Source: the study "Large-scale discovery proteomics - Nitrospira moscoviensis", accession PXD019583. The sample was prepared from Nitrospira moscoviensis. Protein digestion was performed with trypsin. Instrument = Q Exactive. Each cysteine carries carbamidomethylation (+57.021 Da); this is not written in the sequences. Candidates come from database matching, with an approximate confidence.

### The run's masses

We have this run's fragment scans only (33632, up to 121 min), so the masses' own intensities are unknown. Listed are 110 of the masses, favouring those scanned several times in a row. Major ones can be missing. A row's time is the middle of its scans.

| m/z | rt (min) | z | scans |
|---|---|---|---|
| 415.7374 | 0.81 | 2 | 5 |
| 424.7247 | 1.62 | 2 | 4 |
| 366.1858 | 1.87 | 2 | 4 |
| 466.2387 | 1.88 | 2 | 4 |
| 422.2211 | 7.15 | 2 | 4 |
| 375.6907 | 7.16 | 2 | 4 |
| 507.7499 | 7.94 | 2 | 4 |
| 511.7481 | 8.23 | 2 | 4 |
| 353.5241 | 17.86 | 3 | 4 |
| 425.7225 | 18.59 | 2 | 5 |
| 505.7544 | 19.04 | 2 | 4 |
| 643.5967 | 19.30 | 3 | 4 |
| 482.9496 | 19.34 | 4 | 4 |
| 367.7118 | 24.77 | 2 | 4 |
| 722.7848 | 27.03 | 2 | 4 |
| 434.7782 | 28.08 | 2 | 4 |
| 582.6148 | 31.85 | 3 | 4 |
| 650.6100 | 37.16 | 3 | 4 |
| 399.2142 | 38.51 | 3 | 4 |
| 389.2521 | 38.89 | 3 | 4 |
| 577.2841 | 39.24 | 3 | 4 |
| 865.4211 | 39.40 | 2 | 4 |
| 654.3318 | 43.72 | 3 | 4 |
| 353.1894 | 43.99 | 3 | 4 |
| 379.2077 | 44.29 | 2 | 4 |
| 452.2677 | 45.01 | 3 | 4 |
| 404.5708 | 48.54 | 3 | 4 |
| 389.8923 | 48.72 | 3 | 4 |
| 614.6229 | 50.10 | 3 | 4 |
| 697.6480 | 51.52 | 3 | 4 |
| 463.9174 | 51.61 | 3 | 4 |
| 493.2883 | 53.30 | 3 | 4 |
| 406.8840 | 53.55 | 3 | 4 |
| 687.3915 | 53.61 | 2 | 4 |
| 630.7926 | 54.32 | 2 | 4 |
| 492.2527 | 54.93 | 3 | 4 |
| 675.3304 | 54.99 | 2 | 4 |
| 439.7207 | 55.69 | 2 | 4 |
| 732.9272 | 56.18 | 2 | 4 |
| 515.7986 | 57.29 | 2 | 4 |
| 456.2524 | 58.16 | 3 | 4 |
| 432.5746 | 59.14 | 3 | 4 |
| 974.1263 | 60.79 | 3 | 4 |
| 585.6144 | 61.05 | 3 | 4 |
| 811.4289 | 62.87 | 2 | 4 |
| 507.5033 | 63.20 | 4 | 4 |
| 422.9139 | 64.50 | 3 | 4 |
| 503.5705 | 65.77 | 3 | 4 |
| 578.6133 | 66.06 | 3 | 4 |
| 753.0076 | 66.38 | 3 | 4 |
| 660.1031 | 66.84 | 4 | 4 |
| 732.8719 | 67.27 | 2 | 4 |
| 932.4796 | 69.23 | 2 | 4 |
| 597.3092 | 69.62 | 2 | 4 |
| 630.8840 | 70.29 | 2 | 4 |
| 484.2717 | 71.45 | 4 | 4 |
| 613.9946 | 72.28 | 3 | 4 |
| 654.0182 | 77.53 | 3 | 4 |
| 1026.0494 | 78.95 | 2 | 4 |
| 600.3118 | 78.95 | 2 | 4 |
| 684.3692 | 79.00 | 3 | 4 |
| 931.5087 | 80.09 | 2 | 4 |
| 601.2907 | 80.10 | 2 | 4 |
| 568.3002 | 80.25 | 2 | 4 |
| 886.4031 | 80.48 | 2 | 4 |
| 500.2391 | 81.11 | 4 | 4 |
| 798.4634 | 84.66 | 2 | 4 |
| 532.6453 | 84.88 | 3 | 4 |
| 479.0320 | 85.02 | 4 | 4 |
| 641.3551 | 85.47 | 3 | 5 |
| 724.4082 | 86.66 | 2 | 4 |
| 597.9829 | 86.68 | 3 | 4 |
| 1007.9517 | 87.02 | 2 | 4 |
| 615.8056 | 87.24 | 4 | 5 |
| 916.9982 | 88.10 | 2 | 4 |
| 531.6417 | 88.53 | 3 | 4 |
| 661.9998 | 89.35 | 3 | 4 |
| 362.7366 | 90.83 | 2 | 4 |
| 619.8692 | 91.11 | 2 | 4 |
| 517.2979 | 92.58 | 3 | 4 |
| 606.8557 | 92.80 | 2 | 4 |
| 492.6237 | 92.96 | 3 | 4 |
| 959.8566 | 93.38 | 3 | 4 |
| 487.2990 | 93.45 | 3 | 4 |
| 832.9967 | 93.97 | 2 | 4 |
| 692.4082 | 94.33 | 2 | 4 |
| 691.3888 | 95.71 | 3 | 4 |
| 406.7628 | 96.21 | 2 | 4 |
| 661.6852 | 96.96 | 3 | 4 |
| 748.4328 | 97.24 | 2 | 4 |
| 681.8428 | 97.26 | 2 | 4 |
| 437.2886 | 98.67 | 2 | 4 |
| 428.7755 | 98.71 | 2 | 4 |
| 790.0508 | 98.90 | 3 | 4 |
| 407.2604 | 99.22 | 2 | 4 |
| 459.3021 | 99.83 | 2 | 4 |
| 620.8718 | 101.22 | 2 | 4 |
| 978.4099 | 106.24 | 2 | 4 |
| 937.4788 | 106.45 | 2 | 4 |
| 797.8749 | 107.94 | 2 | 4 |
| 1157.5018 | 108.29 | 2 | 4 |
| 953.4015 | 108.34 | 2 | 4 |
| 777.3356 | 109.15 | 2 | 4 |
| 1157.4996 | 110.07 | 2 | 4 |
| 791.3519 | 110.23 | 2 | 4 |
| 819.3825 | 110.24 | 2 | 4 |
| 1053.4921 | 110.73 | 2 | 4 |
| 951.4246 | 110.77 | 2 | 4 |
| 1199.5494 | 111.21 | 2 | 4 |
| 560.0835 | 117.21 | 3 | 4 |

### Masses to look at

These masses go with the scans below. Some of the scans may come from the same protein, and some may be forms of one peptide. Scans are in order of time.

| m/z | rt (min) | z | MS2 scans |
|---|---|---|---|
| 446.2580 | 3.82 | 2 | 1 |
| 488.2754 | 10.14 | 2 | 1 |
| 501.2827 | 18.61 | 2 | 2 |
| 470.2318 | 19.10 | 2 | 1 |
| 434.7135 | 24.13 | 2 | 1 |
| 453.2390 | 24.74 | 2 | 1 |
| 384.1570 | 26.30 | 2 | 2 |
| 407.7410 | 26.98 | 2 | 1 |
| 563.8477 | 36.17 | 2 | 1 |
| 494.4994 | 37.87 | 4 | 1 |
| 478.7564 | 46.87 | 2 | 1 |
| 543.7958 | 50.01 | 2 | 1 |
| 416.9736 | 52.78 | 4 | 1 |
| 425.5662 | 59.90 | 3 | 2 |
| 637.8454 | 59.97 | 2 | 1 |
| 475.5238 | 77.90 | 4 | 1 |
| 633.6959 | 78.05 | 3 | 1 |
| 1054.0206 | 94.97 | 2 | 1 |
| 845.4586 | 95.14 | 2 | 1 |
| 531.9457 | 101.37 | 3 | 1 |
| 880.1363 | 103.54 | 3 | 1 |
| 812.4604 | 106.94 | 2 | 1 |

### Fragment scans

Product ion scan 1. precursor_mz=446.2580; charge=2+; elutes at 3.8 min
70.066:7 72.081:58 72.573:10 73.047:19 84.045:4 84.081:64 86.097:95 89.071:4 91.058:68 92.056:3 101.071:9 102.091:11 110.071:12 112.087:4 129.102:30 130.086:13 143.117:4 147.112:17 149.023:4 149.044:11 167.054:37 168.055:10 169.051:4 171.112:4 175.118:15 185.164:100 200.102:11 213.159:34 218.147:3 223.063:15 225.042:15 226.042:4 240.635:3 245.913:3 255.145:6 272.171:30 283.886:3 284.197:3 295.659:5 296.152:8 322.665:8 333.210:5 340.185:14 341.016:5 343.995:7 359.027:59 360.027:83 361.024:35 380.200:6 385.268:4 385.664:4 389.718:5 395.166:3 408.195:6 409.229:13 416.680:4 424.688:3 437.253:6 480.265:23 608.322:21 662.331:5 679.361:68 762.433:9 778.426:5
Likeliest peptide: LVAQAHPR
How sure: 99%
Protein: Peptidase M48 domain-containing protein (NITMOv2_1069, A0A0K2G986)
Marked peaks:
70.066 P immonium
72.081 V immonium
84.045 Q-NH3 immonium
86.097 L/I immonium
101.071 Q immonium
110.071 H immonium
112.087 R-NH3 immonium
143.117 int. VA-CO
171.112 int. VA
175.118 y1
185.164 a2
200.102 int. AQ
213.159 b2
240.635 y4++
255.145 y2-NH3
272.171 y2
284.197 b3
296.152 y5-NH3++
340.185 y6++
389.718 y7++
408.195 int. AQAH
409.229 y3
437.253 precursor-H2O++
480.265 y4
608.322 y5
662.331 y6-NH3
679.361 y6
778.426 y7

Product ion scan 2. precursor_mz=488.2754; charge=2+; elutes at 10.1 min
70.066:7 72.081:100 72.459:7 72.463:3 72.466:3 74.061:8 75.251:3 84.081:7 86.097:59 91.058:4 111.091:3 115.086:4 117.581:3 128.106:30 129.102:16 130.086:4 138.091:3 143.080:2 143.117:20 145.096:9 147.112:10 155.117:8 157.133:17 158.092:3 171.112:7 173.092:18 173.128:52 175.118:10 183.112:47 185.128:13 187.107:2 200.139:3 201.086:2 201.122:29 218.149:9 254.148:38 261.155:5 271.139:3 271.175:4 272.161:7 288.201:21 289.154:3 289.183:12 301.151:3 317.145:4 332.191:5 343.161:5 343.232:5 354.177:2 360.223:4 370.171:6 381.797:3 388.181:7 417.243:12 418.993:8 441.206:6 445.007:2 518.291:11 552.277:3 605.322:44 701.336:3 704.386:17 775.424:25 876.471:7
Likeliest peptide: VTAVSTGAAAK
How sure: 99%
Protein: Peptidase M48 domain-containing protein (NITMOv2_1069, A0A0K2G986)
Marked peaks:
72.081 V immonium
74.061 T immonium
84.081 K-NH3 immonium
115.086 int. AA-CO
129.102 y1-H2O
130.086 y1-NH3
143.080 int. AA
143.117 int. AV-CO
145.096 int. TA-CO
147.112 y1
171.112 int. AV
173.092 int. TA
173.128 a2
183.112 b2-H2O
187.107 int. VS
200.139 y2-H2O
201.122 b2
218.149 y2
254.148 b3-H2O
271.139 int. GAAA
271.175 y3-H2O
272.161 b3
289.183 y3
301.151 int. TGAA
317.145 int. STGA
360.223 y4
417.243 y5
518.291 y6
605.322 y7
704.386 y8
775.424 y9
876.471 y10

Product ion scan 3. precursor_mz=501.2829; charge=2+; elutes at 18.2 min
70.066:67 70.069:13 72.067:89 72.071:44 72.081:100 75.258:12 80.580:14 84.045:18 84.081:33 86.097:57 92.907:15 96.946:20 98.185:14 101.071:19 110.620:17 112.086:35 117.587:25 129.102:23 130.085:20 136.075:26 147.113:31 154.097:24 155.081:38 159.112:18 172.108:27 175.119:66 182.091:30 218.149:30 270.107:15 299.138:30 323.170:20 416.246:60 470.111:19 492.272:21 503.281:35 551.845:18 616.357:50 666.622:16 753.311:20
Likeliest peptide: QASVLSPTAK
How sure: 99%
Protein: Putative Outer membrane chaperone Skp (Modular protein) (NITMOv2_3539, A0A0K2GG71)
Marked peaks:
70.066 P immonium
72.081 V immonium
84.045 Q-NH3 immonium
84.081 K-NH3 immonium
86.097 L/I immonium
101.071 a1
129.102 y1-H2O
130.085 y1-NH3
147.113 y1
172.108 a2
182.091 b2-H2O
218.149 y2
270.107 b3-NH3
416.246 y4
492.272 precursor-H2O++
503.281 y5
616.357 y6

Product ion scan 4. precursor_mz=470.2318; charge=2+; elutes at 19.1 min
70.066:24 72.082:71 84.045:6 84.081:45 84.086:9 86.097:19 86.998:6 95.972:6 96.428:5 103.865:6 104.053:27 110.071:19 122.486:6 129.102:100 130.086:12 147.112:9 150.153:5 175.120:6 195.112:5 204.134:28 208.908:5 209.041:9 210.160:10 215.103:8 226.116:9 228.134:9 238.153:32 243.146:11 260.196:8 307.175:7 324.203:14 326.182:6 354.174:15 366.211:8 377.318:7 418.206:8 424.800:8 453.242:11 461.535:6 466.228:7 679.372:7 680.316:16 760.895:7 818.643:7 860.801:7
Likeliest peptide: MKDVFDGK
How sure: 95%
Protein: UDP-glucose 4-epimerase (capD, A0A0K2GG11)
Marked peaks:
72.082 V immonium
84.081 K-NH3 immonium
104.053 M immonium
129.102 y1-H2O
130.086 y1-NH3
147.112 y1
204.134 y2
466.228 y4
680.316 y6

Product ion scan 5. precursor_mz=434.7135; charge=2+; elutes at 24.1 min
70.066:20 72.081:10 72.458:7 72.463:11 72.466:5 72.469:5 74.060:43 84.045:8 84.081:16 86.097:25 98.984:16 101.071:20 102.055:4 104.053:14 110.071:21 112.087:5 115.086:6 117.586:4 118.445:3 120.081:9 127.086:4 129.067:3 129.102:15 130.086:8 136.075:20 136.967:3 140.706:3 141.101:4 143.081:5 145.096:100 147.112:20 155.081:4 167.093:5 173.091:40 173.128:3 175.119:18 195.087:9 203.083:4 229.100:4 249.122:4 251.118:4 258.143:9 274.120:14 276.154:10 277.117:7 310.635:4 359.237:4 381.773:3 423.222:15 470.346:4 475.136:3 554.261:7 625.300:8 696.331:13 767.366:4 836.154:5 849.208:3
Likeliest peptide: TAAAMFEK
How sure: 99%
Protein: Peptidase M48 domain-containing protein (NITMOv2_1069, A0A0K2G986)
Marked peaks:
74.060 a1
84.045 E-H2O immonium
84.081 K-NH3 immonium
102.055 E immonium
104.053 M immonium
115.086 int. AA-CO
120.081 F immonium
129.102 y1-H2O
130.086 y1-NH3
143.081 int. AA
145.096 a2
147.112 y1
155.081 b2-H2O
173.091 b2
203.083 int. AM
249.122 int. FE-CO
258.143 y2-H2O
274.120 int. AAM
276.154 y2
277.117 int. FE
423.222 y3
554.261 y4
625.300 y5
696.331 y6
767.366 y7

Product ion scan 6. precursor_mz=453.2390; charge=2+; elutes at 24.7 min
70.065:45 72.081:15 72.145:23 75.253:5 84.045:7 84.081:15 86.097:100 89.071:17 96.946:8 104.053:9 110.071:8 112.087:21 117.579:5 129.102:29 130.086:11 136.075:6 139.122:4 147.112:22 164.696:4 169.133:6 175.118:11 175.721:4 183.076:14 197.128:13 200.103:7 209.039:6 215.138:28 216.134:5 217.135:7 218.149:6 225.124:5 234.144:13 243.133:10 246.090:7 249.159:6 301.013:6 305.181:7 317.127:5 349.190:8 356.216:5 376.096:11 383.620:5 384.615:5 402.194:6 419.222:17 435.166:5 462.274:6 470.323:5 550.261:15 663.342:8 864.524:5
Likeliest peptide: ELLMNASK
How sure: 99%
Protein: Putative Histidine kinase family (NITMOv2_2701, A0A0K2GER9)
Marked peaks:
84.045 E-H2O immonium
84.081 K-NH3 immonium
86.097 L/I immonium
104.053 M immonium
129.102 y1-H2O
130.086 y1-NH3
147.112 y1
215.138 a2
216.134 y2-H2O
225.124 b2-H2O
234.144 y2
243.133 b2
246.090 int. MN
305.181 y3
317.127 int. MNA
356.216 b3
402.194 y4-NH3
419.222 y4
550.261 y5
663.342 y6

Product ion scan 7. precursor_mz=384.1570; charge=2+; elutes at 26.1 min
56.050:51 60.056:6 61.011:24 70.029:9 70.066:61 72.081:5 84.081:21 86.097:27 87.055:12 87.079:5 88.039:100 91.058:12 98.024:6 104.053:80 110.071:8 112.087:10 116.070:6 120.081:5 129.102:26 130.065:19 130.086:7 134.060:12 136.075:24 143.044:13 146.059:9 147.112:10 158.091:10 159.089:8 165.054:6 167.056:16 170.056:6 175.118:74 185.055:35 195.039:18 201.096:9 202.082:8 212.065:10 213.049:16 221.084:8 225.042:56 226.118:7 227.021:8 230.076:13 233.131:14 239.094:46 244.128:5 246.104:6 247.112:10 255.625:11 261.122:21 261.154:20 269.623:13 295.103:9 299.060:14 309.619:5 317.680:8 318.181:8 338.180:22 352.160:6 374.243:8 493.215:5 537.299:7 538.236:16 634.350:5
Likeliest peptide: unidentified

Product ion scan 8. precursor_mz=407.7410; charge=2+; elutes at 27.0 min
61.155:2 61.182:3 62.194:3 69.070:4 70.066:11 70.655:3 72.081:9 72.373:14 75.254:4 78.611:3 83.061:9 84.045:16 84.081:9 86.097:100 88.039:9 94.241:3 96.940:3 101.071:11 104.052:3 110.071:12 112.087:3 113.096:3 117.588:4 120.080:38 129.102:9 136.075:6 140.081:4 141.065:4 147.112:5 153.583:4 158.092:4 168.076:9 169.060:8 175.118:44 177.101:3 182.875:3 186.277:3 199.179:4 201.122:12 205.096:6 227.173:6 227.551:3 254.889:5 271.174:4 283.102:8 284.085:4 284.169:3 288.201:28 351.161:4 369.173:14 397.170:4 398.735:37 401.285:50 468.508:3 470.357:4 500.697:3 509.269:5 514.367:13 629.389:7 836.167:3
Likeliest peptide: QGDILIR
How sure: 99%
Protein: UDP-glucose 4-epimerase (capD, A0A0K2GG11)
Marked peaks:
84.045 Q-NH3 immonium
86.097 L/I immonium
88.039 D immonium
101.071 a1
112.087 R-NH3 immonium
158.092 a2
168.076 b2-H2O
169.060 b2-NH3
175.118 y1
199.179 int. IL-CO
227.173 int. IL
271.174 y2-NH3
283.102 b3-H2O
284.085 b3-NH3
288.201 y2
397.170 b4-NH3
398.735 precursor-H2O++
401.285 y3
509.269 b5-H2O
514.367 y4
629.389 y5

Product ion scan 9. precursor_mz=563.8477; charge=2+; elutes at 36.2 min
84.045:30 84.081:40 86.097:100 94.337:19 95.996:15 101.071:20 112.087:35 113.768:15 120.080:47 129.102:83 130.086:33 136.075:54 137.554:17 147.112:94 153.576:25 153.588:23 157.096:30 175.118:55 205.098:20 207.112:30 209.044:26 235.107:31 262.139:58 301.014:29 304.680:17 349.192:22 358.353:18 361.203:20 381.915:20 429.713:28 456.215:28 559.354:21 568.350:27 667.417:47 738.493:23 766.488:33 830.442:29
Likeliest peptide: RLGLQVVVDK
How sure: 99%
Protein: Putative Outer membrane chaperone Skp (Modular protein) (NITMOv2_3539, A0A0K2GG71)
Marked peaks:
84.045 Q-NH3 immonium
84.081 K-NH3 immonium
86.097 L/I immonium
101.071 Q immonium
112.087 R-NH3 immonium
129.102 y1-H2O
130.086 y1-NH3
147.112 y1
262.139 y2
361.203 y3
559.354 y5
568.350 b5
667.417 b6
738.493 a7
766.488 b7

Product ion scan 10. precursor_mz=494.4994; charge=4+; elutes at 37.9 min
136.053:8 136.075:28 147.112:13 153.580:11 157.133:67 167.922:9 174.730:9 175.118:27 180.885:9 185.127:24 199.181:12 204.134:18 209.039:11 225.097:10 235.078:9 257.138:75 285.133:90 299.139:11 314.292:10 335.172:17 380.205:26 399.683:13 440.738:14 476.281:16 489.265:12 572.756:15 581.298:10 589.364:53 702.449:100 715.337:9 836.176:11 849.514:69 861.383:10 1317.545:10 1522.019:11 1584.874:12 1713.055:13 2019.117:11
Likeliest peptide: ALLANNKDHLSHYYMGK
How sure: 90%
Protein: Peptidase M48 domain-containing protein (NITMOv2_1069, A0A0K2G986)
Marked peaks:
136.075 Y immonium
147.112 y1
157.133 a2
185.127 b2
204.134 y2
335.172 y3
399.683 y6++
489.265 b9++
Probable second peptide in the scan: HFILLTSR (2+, m/z 493.79): y1 175.118, b2 285.133, y4 476.281, y5 589.364, y6 702.449, y7 849.514

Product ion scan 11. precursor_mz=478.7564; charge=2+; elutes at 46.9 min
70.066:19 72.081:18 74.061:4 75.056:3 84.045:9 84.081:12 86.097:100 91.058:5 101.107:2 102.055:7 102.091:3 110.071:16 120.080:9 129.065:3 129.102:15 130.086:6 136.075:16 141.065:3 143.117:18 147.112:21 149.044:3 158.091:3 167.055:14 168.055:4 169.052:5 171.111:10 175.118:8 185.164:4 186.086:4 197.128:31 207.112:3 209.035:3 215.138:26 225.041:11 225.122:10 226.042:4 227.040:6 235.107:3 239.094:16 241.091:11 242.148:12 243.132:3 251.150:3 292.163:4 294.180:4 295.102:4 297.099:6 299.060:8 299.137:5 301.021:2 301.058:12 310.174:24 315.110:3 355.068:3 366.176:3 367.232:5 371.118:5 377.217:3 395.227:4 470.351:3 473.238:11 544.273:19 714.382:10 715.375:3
Likeliest peptide: ELGLAYYK
How sure: 99%
Protein: Peptidase M48 domain-containing protein (NITMOv2_1069, A0A0K2G986)
Marked peaks:
84.045 E-H2O immonium
84.081 K-NH3 immonium
86.097 L/I immonium
101.107 K immonium
102.055 a1
129.102 y1-H2O
130.086 y1-NH3
136.075 Y immonium
143.117 int. LG-CO
147.112 y1
171.111 int. LG
207.112 int. AY-CO
215.138 a2
225.122 b2-H2O
235.107 int. AY
242.148 int. GLA
243.132 b2
292.163 y2-H2O
310.174 y2
395.227 b4-H2O
473.238 y3
544.273 y4
714.382 y6

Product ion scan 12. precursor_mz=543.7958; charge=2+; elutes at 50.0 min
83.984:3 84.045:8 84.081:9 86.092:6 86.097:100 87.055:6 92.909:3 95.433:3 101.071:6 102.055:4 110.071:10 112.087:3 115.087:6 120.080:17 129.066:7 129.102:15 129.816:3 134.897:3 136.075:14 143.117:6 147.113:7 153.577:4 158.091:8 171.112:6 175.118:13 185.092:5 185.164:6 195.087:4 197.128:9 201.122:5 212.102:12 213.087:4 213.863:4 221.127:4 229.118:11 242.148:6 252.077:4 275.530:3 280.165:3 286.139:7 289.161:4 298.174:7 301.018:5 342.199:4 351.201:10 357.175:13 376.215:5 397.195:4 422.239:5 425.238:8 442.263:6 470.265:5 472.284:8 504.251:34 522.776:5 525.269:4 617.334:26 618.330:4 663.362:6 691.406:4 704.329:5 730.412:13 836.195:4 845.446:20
Likeliest peptide: AGLDLLSQGGR
How sure: 99%
Protein: Glycosyltransferase RgtA/B/C/D-like domain-containing protein (NITMOv2_3682, A0A0K2GGV3)
Marked peaks:
84.045 Q-NH3 immonium
86.097 L/I immonium
101.071 a2
112.087 R-NH3 immonium
129.066 b2
143.117 int. GL-CO
158.091 y1-NH3
171.112 int. GL
175.118 y1
201.122 int. LS
229.118 int. LD
242.148 b3
286.139 int. GLD
289.161 y3
342.199 int. LDL
357.175 b4
442.263 a5
470.265 b5
504.251 y5
617.334 y6
730.412 y7
845.446 y8

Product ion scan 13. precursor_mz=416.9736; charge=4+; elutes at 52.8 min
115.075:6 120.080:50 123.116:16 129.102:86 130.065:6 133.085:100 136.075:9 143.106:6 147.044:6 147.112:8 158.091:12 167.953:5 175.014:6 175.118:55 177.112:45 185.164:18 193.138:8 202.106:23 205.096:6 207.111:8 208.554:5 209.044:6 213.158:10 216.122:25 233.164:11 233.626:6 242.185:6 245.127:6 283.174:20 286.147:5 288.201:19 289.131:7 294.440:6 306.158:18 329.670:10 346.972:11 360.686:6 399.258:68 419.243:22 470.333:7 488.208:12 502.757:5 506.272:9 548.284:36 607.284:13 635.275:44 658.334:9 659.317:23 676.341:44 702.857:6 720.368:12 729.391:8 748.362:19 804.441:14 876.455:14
Likeliest peptide: IFSRDELKQELMR
How sure: 99%
Protein: UDP-glucose 4-epimerase (capD, A0A0K2GG11)
Marked peaks:
120.080 F immonium
158.091 y1-NH3
175.118 y1
233.164 a2
289.131 y2-NH3
306.158 y2
329.670 y5-H2O++
419.243 y3
488.208 int. SRDE
548.284 y4
658.334 y5-H2O
659.317 y5-NH3
676.341 y5
702.857 y11++
720.368 a6
748.362 b6
804.441 y6

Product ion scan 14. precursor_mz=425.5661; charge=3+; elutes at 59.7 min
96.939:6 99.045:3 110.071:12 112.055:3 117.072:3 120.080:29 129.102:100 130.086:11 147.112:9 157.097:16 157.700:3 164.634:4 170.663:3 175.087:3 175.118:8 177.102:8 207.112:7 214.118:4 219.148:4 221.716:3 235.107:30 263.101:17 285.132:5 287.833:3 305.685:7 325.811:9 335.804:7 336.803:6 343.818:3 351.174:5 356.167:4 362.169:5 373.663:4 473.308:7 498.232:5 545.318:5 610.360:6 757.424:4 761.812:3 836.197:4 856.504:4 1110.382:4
Likeliest peptide: GVDFVFHAAALK
How sure: 99%
Protein: UDP-glucose 4-epimerase (capD, A0A0K2GG11)
Marked peaks:
110.071 H immonium
120.080 F immonium
129.102 a2
130.086 y1-NH3
147.112 y1
157.097 b2
214.118 int. AAA
235.107 int. DF-CO
263.101 int. DF
285.132 int. FH
305.685 y6++
351.174 int. HAAA
362.169 int. VDF
473.308 y5
610.360 y6
757.424 y7
856.504 y8

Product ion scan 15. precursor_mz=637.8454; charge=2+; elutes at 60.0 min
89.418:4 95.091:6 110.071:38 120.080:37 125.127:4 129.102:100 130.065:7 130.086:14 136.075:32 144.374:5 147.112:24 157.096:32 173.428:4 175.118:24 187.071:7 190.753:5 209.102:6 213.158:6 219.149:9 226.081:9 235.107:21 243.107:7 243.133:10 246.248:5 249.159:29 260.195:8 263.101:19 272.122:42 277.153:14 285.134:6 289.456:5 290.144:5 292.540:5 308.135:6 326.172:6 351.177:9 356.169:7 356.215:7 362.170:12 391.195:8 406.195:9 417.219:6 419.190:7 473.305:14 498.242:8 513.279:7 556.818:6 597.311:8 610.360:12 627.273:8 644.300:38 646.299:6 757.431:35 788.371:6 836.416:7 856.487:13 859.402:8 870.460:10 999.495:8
The same neutral mass as scan 14, at another charge and at about the same time. Shared peaks include scan 14's b2, y1, y5, y6 and y7.
Likeliest peptide: GVDFVFHAAALK
How sure: 99%
Protein: UDP-glucose 4-epimerase (capD, A0A0K2GG11)
Marked peaks:
110.071 H immonium
120.080 F immonium
129.102 a2
130.086 y1-NH3
147.112 y1
157.096 b2
209.102 int. HA
235.107 int. DF-CO
260.195 y2
263.101 int. DF
272.122 b3
285.134 int. FH
351.177 int. HAAA
356.169 int. FHA
362.170 int. VDF
391.195 a4
419.190 b4
473.305 y5
610.360 y6
757.431 y7

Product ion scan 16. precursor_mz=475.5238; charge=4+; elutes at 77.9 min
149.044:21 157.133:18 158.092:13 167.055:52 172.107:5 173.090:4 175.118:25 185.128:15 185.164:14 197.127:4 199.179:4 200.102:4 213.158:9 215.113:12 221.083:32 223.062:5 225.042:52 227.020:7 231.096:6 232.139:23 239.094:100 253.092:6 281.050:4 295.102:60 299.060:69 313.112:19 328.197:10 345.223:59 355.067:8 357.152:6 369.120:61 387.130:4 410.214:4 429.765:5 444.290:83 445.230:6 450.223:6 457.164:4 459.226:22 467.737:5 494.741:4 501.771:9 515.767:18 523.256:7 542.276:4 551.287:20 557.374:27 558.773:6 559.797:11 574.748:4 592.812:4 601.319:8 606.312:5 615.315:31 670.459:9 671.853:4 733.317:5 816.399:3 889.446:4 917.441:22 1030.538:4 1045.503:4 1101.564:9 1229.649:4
Likeliest peptide: LATELHDHLAQLLVLGR
How sure: 99%
Protein: Putative Histidine kinase family (NITMOv2_2701, A0A0K2GER9)
Marked peaks:
157.133 a2
158.092 y1-NH3
172.107 int. AQ-CO
173.090 int. AT
175.118 y1
185.128 b2
185.164 int. LV-CO
200.102 int. AQ
213.158 int. LV
215.113 y2-NH3
231.096 int. TE
232.139 y2
253.092 int. HD
328.197 y3-NH3
345.223 y3
444.290 y4
450.223 b8-H2O++
459.226 b8++
515.767 b9++
542.276 b10-H2O++
551.287 b10++
557.374 y5
606.312 b11-H2O++
615.315 b11++
670.459 y6
671.853 b12++
889.446 a8
917.441 b8
1101.564 b10

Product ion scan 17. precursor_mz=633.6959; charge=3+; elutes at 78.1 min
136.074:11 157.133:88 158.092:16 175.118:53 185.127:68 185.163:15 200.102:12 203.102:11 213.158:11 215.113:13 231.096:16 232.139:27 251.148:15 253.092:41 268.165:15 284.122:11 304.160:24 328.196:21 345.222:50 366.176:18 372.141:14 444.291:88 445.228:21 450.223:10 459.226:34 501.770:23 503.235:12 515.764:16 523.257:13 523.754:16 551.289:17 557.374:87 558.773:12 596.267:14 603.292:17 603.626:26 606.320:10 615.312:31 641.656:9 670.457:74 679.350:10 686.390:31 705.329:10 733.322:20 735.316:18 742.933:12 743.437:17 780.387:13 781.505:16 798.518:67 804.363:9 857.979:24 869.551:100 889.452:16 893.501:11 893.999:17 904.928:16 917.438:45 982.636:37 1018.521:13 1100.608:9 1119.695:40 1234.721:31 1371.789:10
The same neutral mass as scan 16, at another charge and at about the same time. Shared peaks include scan 16's b10++, b11++, y1, y2, y3, y4, y5 and y6.
Likeliest peptide: LATELHDHLAQLLVLGR
How sure: 99%
Protein: Putative Histidine kinase family (NITMOv2_2701, A0A0K2GER9)
Marked peaks:
157.133 a2
158.092 y1-NH3
175.118 y1
185.127 b2
185.163 int. LV-CO
200.102 int. AQ
203.102 int. TE-CO
213.158 int. LV
215.113 y2-NH3
231.096 int. TE
232.139 y2
251.148 int. LH
253.092 int. HD
268.165 b3-H2O
328.196 y3-NH3
345.222 y3
366.176 int. LHD
444.291 y4
450.223 b8-H2O++
459.226 b8++
503.235 int. LHDH
515.764 b9++
551.289 b10++
557.374 y5
615.312 b11++
670.457 y6
686.390 y12++
742.933 y13++
743.437 y13++ iso1
780.387 b7
798.518 y7
857.979 y15++
869.551 y8
889.452 a8
893.501 y16++
893.999 y16++ iso1
917.438 b8
982.636 y9
1119.695 y10
1234.721 y11
1371.789 y12

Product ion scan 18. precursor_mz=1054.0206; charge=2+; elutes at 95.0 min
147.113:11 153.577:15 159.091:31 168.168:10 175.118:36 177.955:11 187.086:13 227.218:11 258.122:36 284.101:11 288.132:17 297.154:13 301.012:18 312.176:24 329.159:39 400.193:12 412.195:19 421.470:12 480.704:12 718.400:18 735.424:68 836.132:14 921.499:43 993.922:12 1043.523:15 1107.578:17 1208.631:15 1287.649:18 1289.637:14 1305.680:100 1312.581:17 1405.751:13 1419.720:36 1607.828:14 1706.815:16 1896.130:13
Likeliest peptide: none found

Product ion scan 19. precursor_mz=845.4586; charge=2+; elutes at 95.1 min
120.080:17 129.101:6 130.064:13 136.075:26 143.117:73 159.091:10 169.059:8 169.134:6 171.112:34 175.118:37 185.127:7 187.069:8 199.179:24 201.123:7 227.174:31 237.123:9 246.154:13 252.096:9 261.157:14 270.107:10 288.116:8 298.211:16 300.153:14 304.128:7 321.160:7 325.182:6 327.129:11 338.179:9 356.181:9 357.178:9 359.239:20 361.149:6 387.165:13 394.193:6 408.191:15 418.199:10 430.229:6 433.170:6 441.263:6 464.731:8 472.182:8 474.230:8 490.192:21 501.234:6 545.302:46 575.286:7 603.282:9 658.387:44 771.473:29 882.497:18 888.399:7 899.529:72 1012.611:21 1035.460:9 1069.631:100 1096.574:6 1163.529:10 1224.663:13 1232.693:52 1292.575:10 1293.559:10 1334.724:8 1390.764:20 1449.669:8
Likeliest peptide: GIEGTYGIQLLGEIAR
How sure: 99%
Protein: Peptidase M48 domain-containing protein (NITMOv2_1069, A0A0K2G986)
Marked peaks:
136.075 Y immonium
143.117 a2
169.059 int. EG-H2O
171.112 b2
175.118 y1
185.127 int. IA
187.069 int. EG
199.179 int. LL-CO
227.174 int. LL
246.154 y2
270.107 int. EGT-H2O
288.116 int. EGT
300.153 b3
357.178 b4
359.239 y3
441.263 y8-H2O++
545.302 y5
658.387 y6
771.473 y7
882.497 y8-NH3
899.529 y8
1012.611 y9
1069.631 y10
1232.693 y11
1390.764 y13

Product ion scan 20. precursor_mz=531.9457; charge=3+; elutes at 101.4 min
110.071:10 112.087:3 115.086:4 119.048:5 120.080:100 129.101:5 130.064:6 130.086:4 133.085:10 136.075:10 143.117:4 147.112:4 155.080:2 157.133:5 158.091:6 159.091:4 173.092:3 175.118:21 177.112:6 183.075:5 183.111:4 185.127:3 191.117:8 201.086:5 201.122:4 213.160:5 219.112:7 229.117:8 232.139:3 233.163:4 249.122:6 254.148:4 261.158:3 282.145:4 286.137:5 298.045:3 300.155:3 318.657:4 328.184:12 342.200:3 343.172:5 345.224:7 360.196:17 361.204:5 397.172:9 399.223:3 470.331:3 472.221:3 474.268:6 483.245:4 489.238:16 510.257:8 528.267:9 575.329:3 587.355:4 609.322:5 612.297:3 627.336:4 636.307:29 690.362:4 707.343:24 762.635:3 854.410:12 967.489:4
Likeliest peptide: EAVDLVLFAFEQGR
How sure: 99%
Protein: UDP-glucose 4-epimerase (capD, A0A0K2GG11)
Marked peaks:
112.087 R-NH3 immonium
120.080 F immonium
158.091 y1-NH3
173.092 a2
175.118 y1
183.075 b2-H2O
191.117 int. FA-CO
201.086 b2
201.122 int. DL-CO
213.160 int. LV
219.112 int. FA
229.117 int. DL
232.139 y2
233.163 int. LF-CO
261.158 int. LF
282.145 b3-H2O
286.137 int. AVD
300.155 b3
318.657 y5++
328.184 int. VDL
343.172 y3-NH3
360.196 y3
397.172 b4-H2O
399.223 int. AVDL
489.238 y4
510.257 b5-H2O
528.267 b5
609.322 b6-H2O
627.336 b6
636.307 y5
707.343 y6
854.410 y7
967.489 y8

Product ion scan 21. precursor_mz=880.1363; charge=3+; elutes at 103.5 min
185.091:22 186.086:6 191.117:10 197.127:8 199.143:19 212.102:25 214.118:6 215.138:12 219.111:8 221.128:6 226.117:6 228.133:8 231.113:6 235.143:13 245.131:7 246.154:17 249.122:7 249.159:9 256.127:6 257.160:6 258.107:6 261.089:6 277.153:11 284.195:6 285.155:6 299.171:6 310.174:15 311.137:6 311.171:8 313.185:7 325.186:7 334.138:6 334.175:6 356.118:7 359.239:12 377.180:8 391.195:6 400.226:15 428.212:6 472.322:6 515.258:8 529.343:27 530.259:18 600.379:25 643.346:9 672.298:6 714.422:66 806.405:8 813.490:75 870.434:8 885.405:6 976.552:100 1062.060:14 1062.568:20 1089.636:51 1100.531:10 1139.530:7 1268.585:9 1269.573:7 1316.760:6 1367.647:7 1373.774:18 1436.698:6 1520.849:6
Likeliest peptide: VVNDGSINAFTFGGGLLYVNAGLIAR
How sure: 99%
Protein: Peptidase M48 domain-containing protein (NITMOv2_1069, A0A0K2G986)
Marked peaks:
186.086 int. NA
191.117 int. AF-CO
199.143 b2
214.118 int. VN
219.111 int. AF
221.128 int. FT-CO
228.133 int. IN
231.113 int. FT-H2O
246.154 y2
249.122 int. FT
249.159 int. LY-CO
277.153 int. LY
284.195 int. GLL
285.155 int. VNA
299.171 int. INA
313.185 b3
359.239 y3
377.180 int. YVN
428.212 b4
472.322 y4
529.343 y5
600.379 y6
714.422 y7
813.490 y8
870.434 b9
976.552 y9
1089.636 y10
1100.531 b11-H2O
1316.760 y13
1373.774 y14
1520.849 y15

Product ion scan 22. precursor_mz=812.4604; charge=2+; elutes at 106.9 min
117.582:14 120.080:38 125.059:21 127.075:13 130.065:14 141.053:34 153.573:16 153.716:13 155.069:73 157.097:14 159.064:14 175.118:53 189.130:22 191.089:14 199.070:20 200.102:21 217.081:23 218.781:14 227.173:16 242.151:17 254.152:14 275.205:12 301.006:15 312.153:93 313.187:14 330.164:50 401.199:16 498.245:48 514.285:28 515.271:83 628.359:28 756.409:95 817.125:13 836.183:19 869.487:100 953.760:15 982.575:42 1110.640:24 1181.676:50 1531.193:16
Likeliest peptide: DTLLAQILGALPGWR
How sure: 99%
Protein: Glycosyltransferase RgtA/B/C/D-like domain-containing protein (NITMOv2_3682, A0A0K2GGV3)
Marked peaks:
175.118 y1
199.070 b2-H2O
200.102 int. AQ
217.081 b2
227.173 int. LL
242.151 int. QI
312.153 b3-H2O
313.187 int. LAQ
330.164 b3
498.245 y4-NH3
514.285 b5
515.271 y4
628.359 y5
756.409 y7
869.487 y8
982.575 y9
1110.640 y10
1181.676 y11

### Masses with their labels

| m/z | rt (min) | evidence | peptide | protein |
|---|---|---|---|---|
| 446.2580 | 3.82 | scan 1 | LVAQAHPR | Peptidase M48 domain-containing protein (A0A0K2G986) |
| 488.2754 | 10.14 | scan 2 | VTAVSTGAAAK | Peptidase M48 domain-containing protein (A0A0K2G986) |
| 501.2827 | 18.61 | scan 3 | QASVLSPTAK | Putative Outer membrane chaperone Skp (Modular protein) (A0A0K2GG71) |
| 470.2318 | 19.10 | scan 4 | MKDVFDGK | capD |
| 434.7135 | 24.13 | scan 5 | TAAAMFEK | Peptidase M48 domain-containing protein (A0A0K2G986) |
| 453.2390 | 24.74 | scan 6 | ELLMNASK | Putative Histidine kinase family (A0A0K2GER9) |
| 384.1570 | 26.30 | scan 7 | unlabelled | - |
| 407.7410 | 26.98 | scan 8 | QGDILIR | capD |
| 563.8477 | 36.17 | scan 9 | RLGLQVVVDK | Putative Outer membrane chaperone Skp (Modular protein) (A0A0K2GG71) |
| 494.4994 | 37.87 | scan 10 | ALLANNKDHLSHYYMGK | Peptidase M48 domain-containing protein (A0A0K2G986) |
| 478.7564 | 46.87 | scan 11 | ELGLAYYK | Peptidase M48 domain-containing protein (A0A0K2G986) |
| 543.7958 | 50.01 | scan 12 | AGLDLLSQGGR | Glycosyltransferase RgtA/B/C/D-like domain-containing protein (A0A0K2GGV3) |
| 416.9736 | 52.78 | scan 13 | IFSRDELKQELMR | capD |
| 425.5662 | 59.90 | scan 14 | GVDFVFHAAALK | capD |
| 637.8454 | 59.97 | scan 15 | GVDFVFHAAALK | capD |
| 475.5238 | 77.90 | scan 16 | LATELHDHLAQLLVLGR | Putative Histidine kinase family (A0A0K2GER9) |
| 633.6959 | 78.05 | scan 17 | LATELHDHLAQLLVLGR | Putative Histidine kinase family (A0A0K2GER9) |
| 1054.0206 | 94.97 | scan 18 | unlabelled | - |
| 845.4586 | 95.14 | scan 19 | GIEGTYGIQLLGEIAR | Peptidase M48 domain-containing protein (A0A0K2G986) |
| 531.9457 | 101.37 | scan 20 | EAVDLVLFAFEQGR | capD |
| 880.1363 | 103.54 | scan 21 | VVNDGSINAFTFGGGLLYVNAGLIAR | Peptidase M48 domain-containing protein (A0A0K2G986) |
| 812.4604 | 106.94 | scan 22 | DTLLAQILGALPGWR | Glycosyltransferase RgtA/B/C/D-like domain-containing protein (A0A0K2GGV3) |

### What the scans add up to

- Scans 1, 2, 5, 10, 11, 19 and 21: 7 peptides of Peptidase M48 domain-containing protein (NITMOv2_1069, A0A0K2G986). These scans cover residues 95-102, 110-135, 161-187, 318-342 and 376-383 of its 420 residues.
- Scans 3 and 9: 2 peptides of Putative Outer membrane chaperone Skp (Modular protein) (NITMOv2_3539, A0A0K2GG71). These scans cover residues 141-150 and 200-209 of its 237 residues.
- Scans 4, 8, 13, 14, 15 and 20: 5 peptides of UDP-glucose 4-epimerase (capD, A0A0K2GG11). These scans cover residues 1-8, 37-49, 76-87 and 207-227 of its 341 residues.
- Scans 6, 16 and 17: 2 peptides of Putative Histidine kinase family (NITMOv2_2701, A0A0K2GER9). These scans cover residues 299-315 and 410-417 of its 685 residues.
- Scans 12 and 22: 2 peptides of Glycosyltransferase RgtA/B/C/D-like domain-containing protein (NITMOv2_3682, A0A0K2GGV3). These scans cover residues 35-45 and 464-478 of its 520 residues.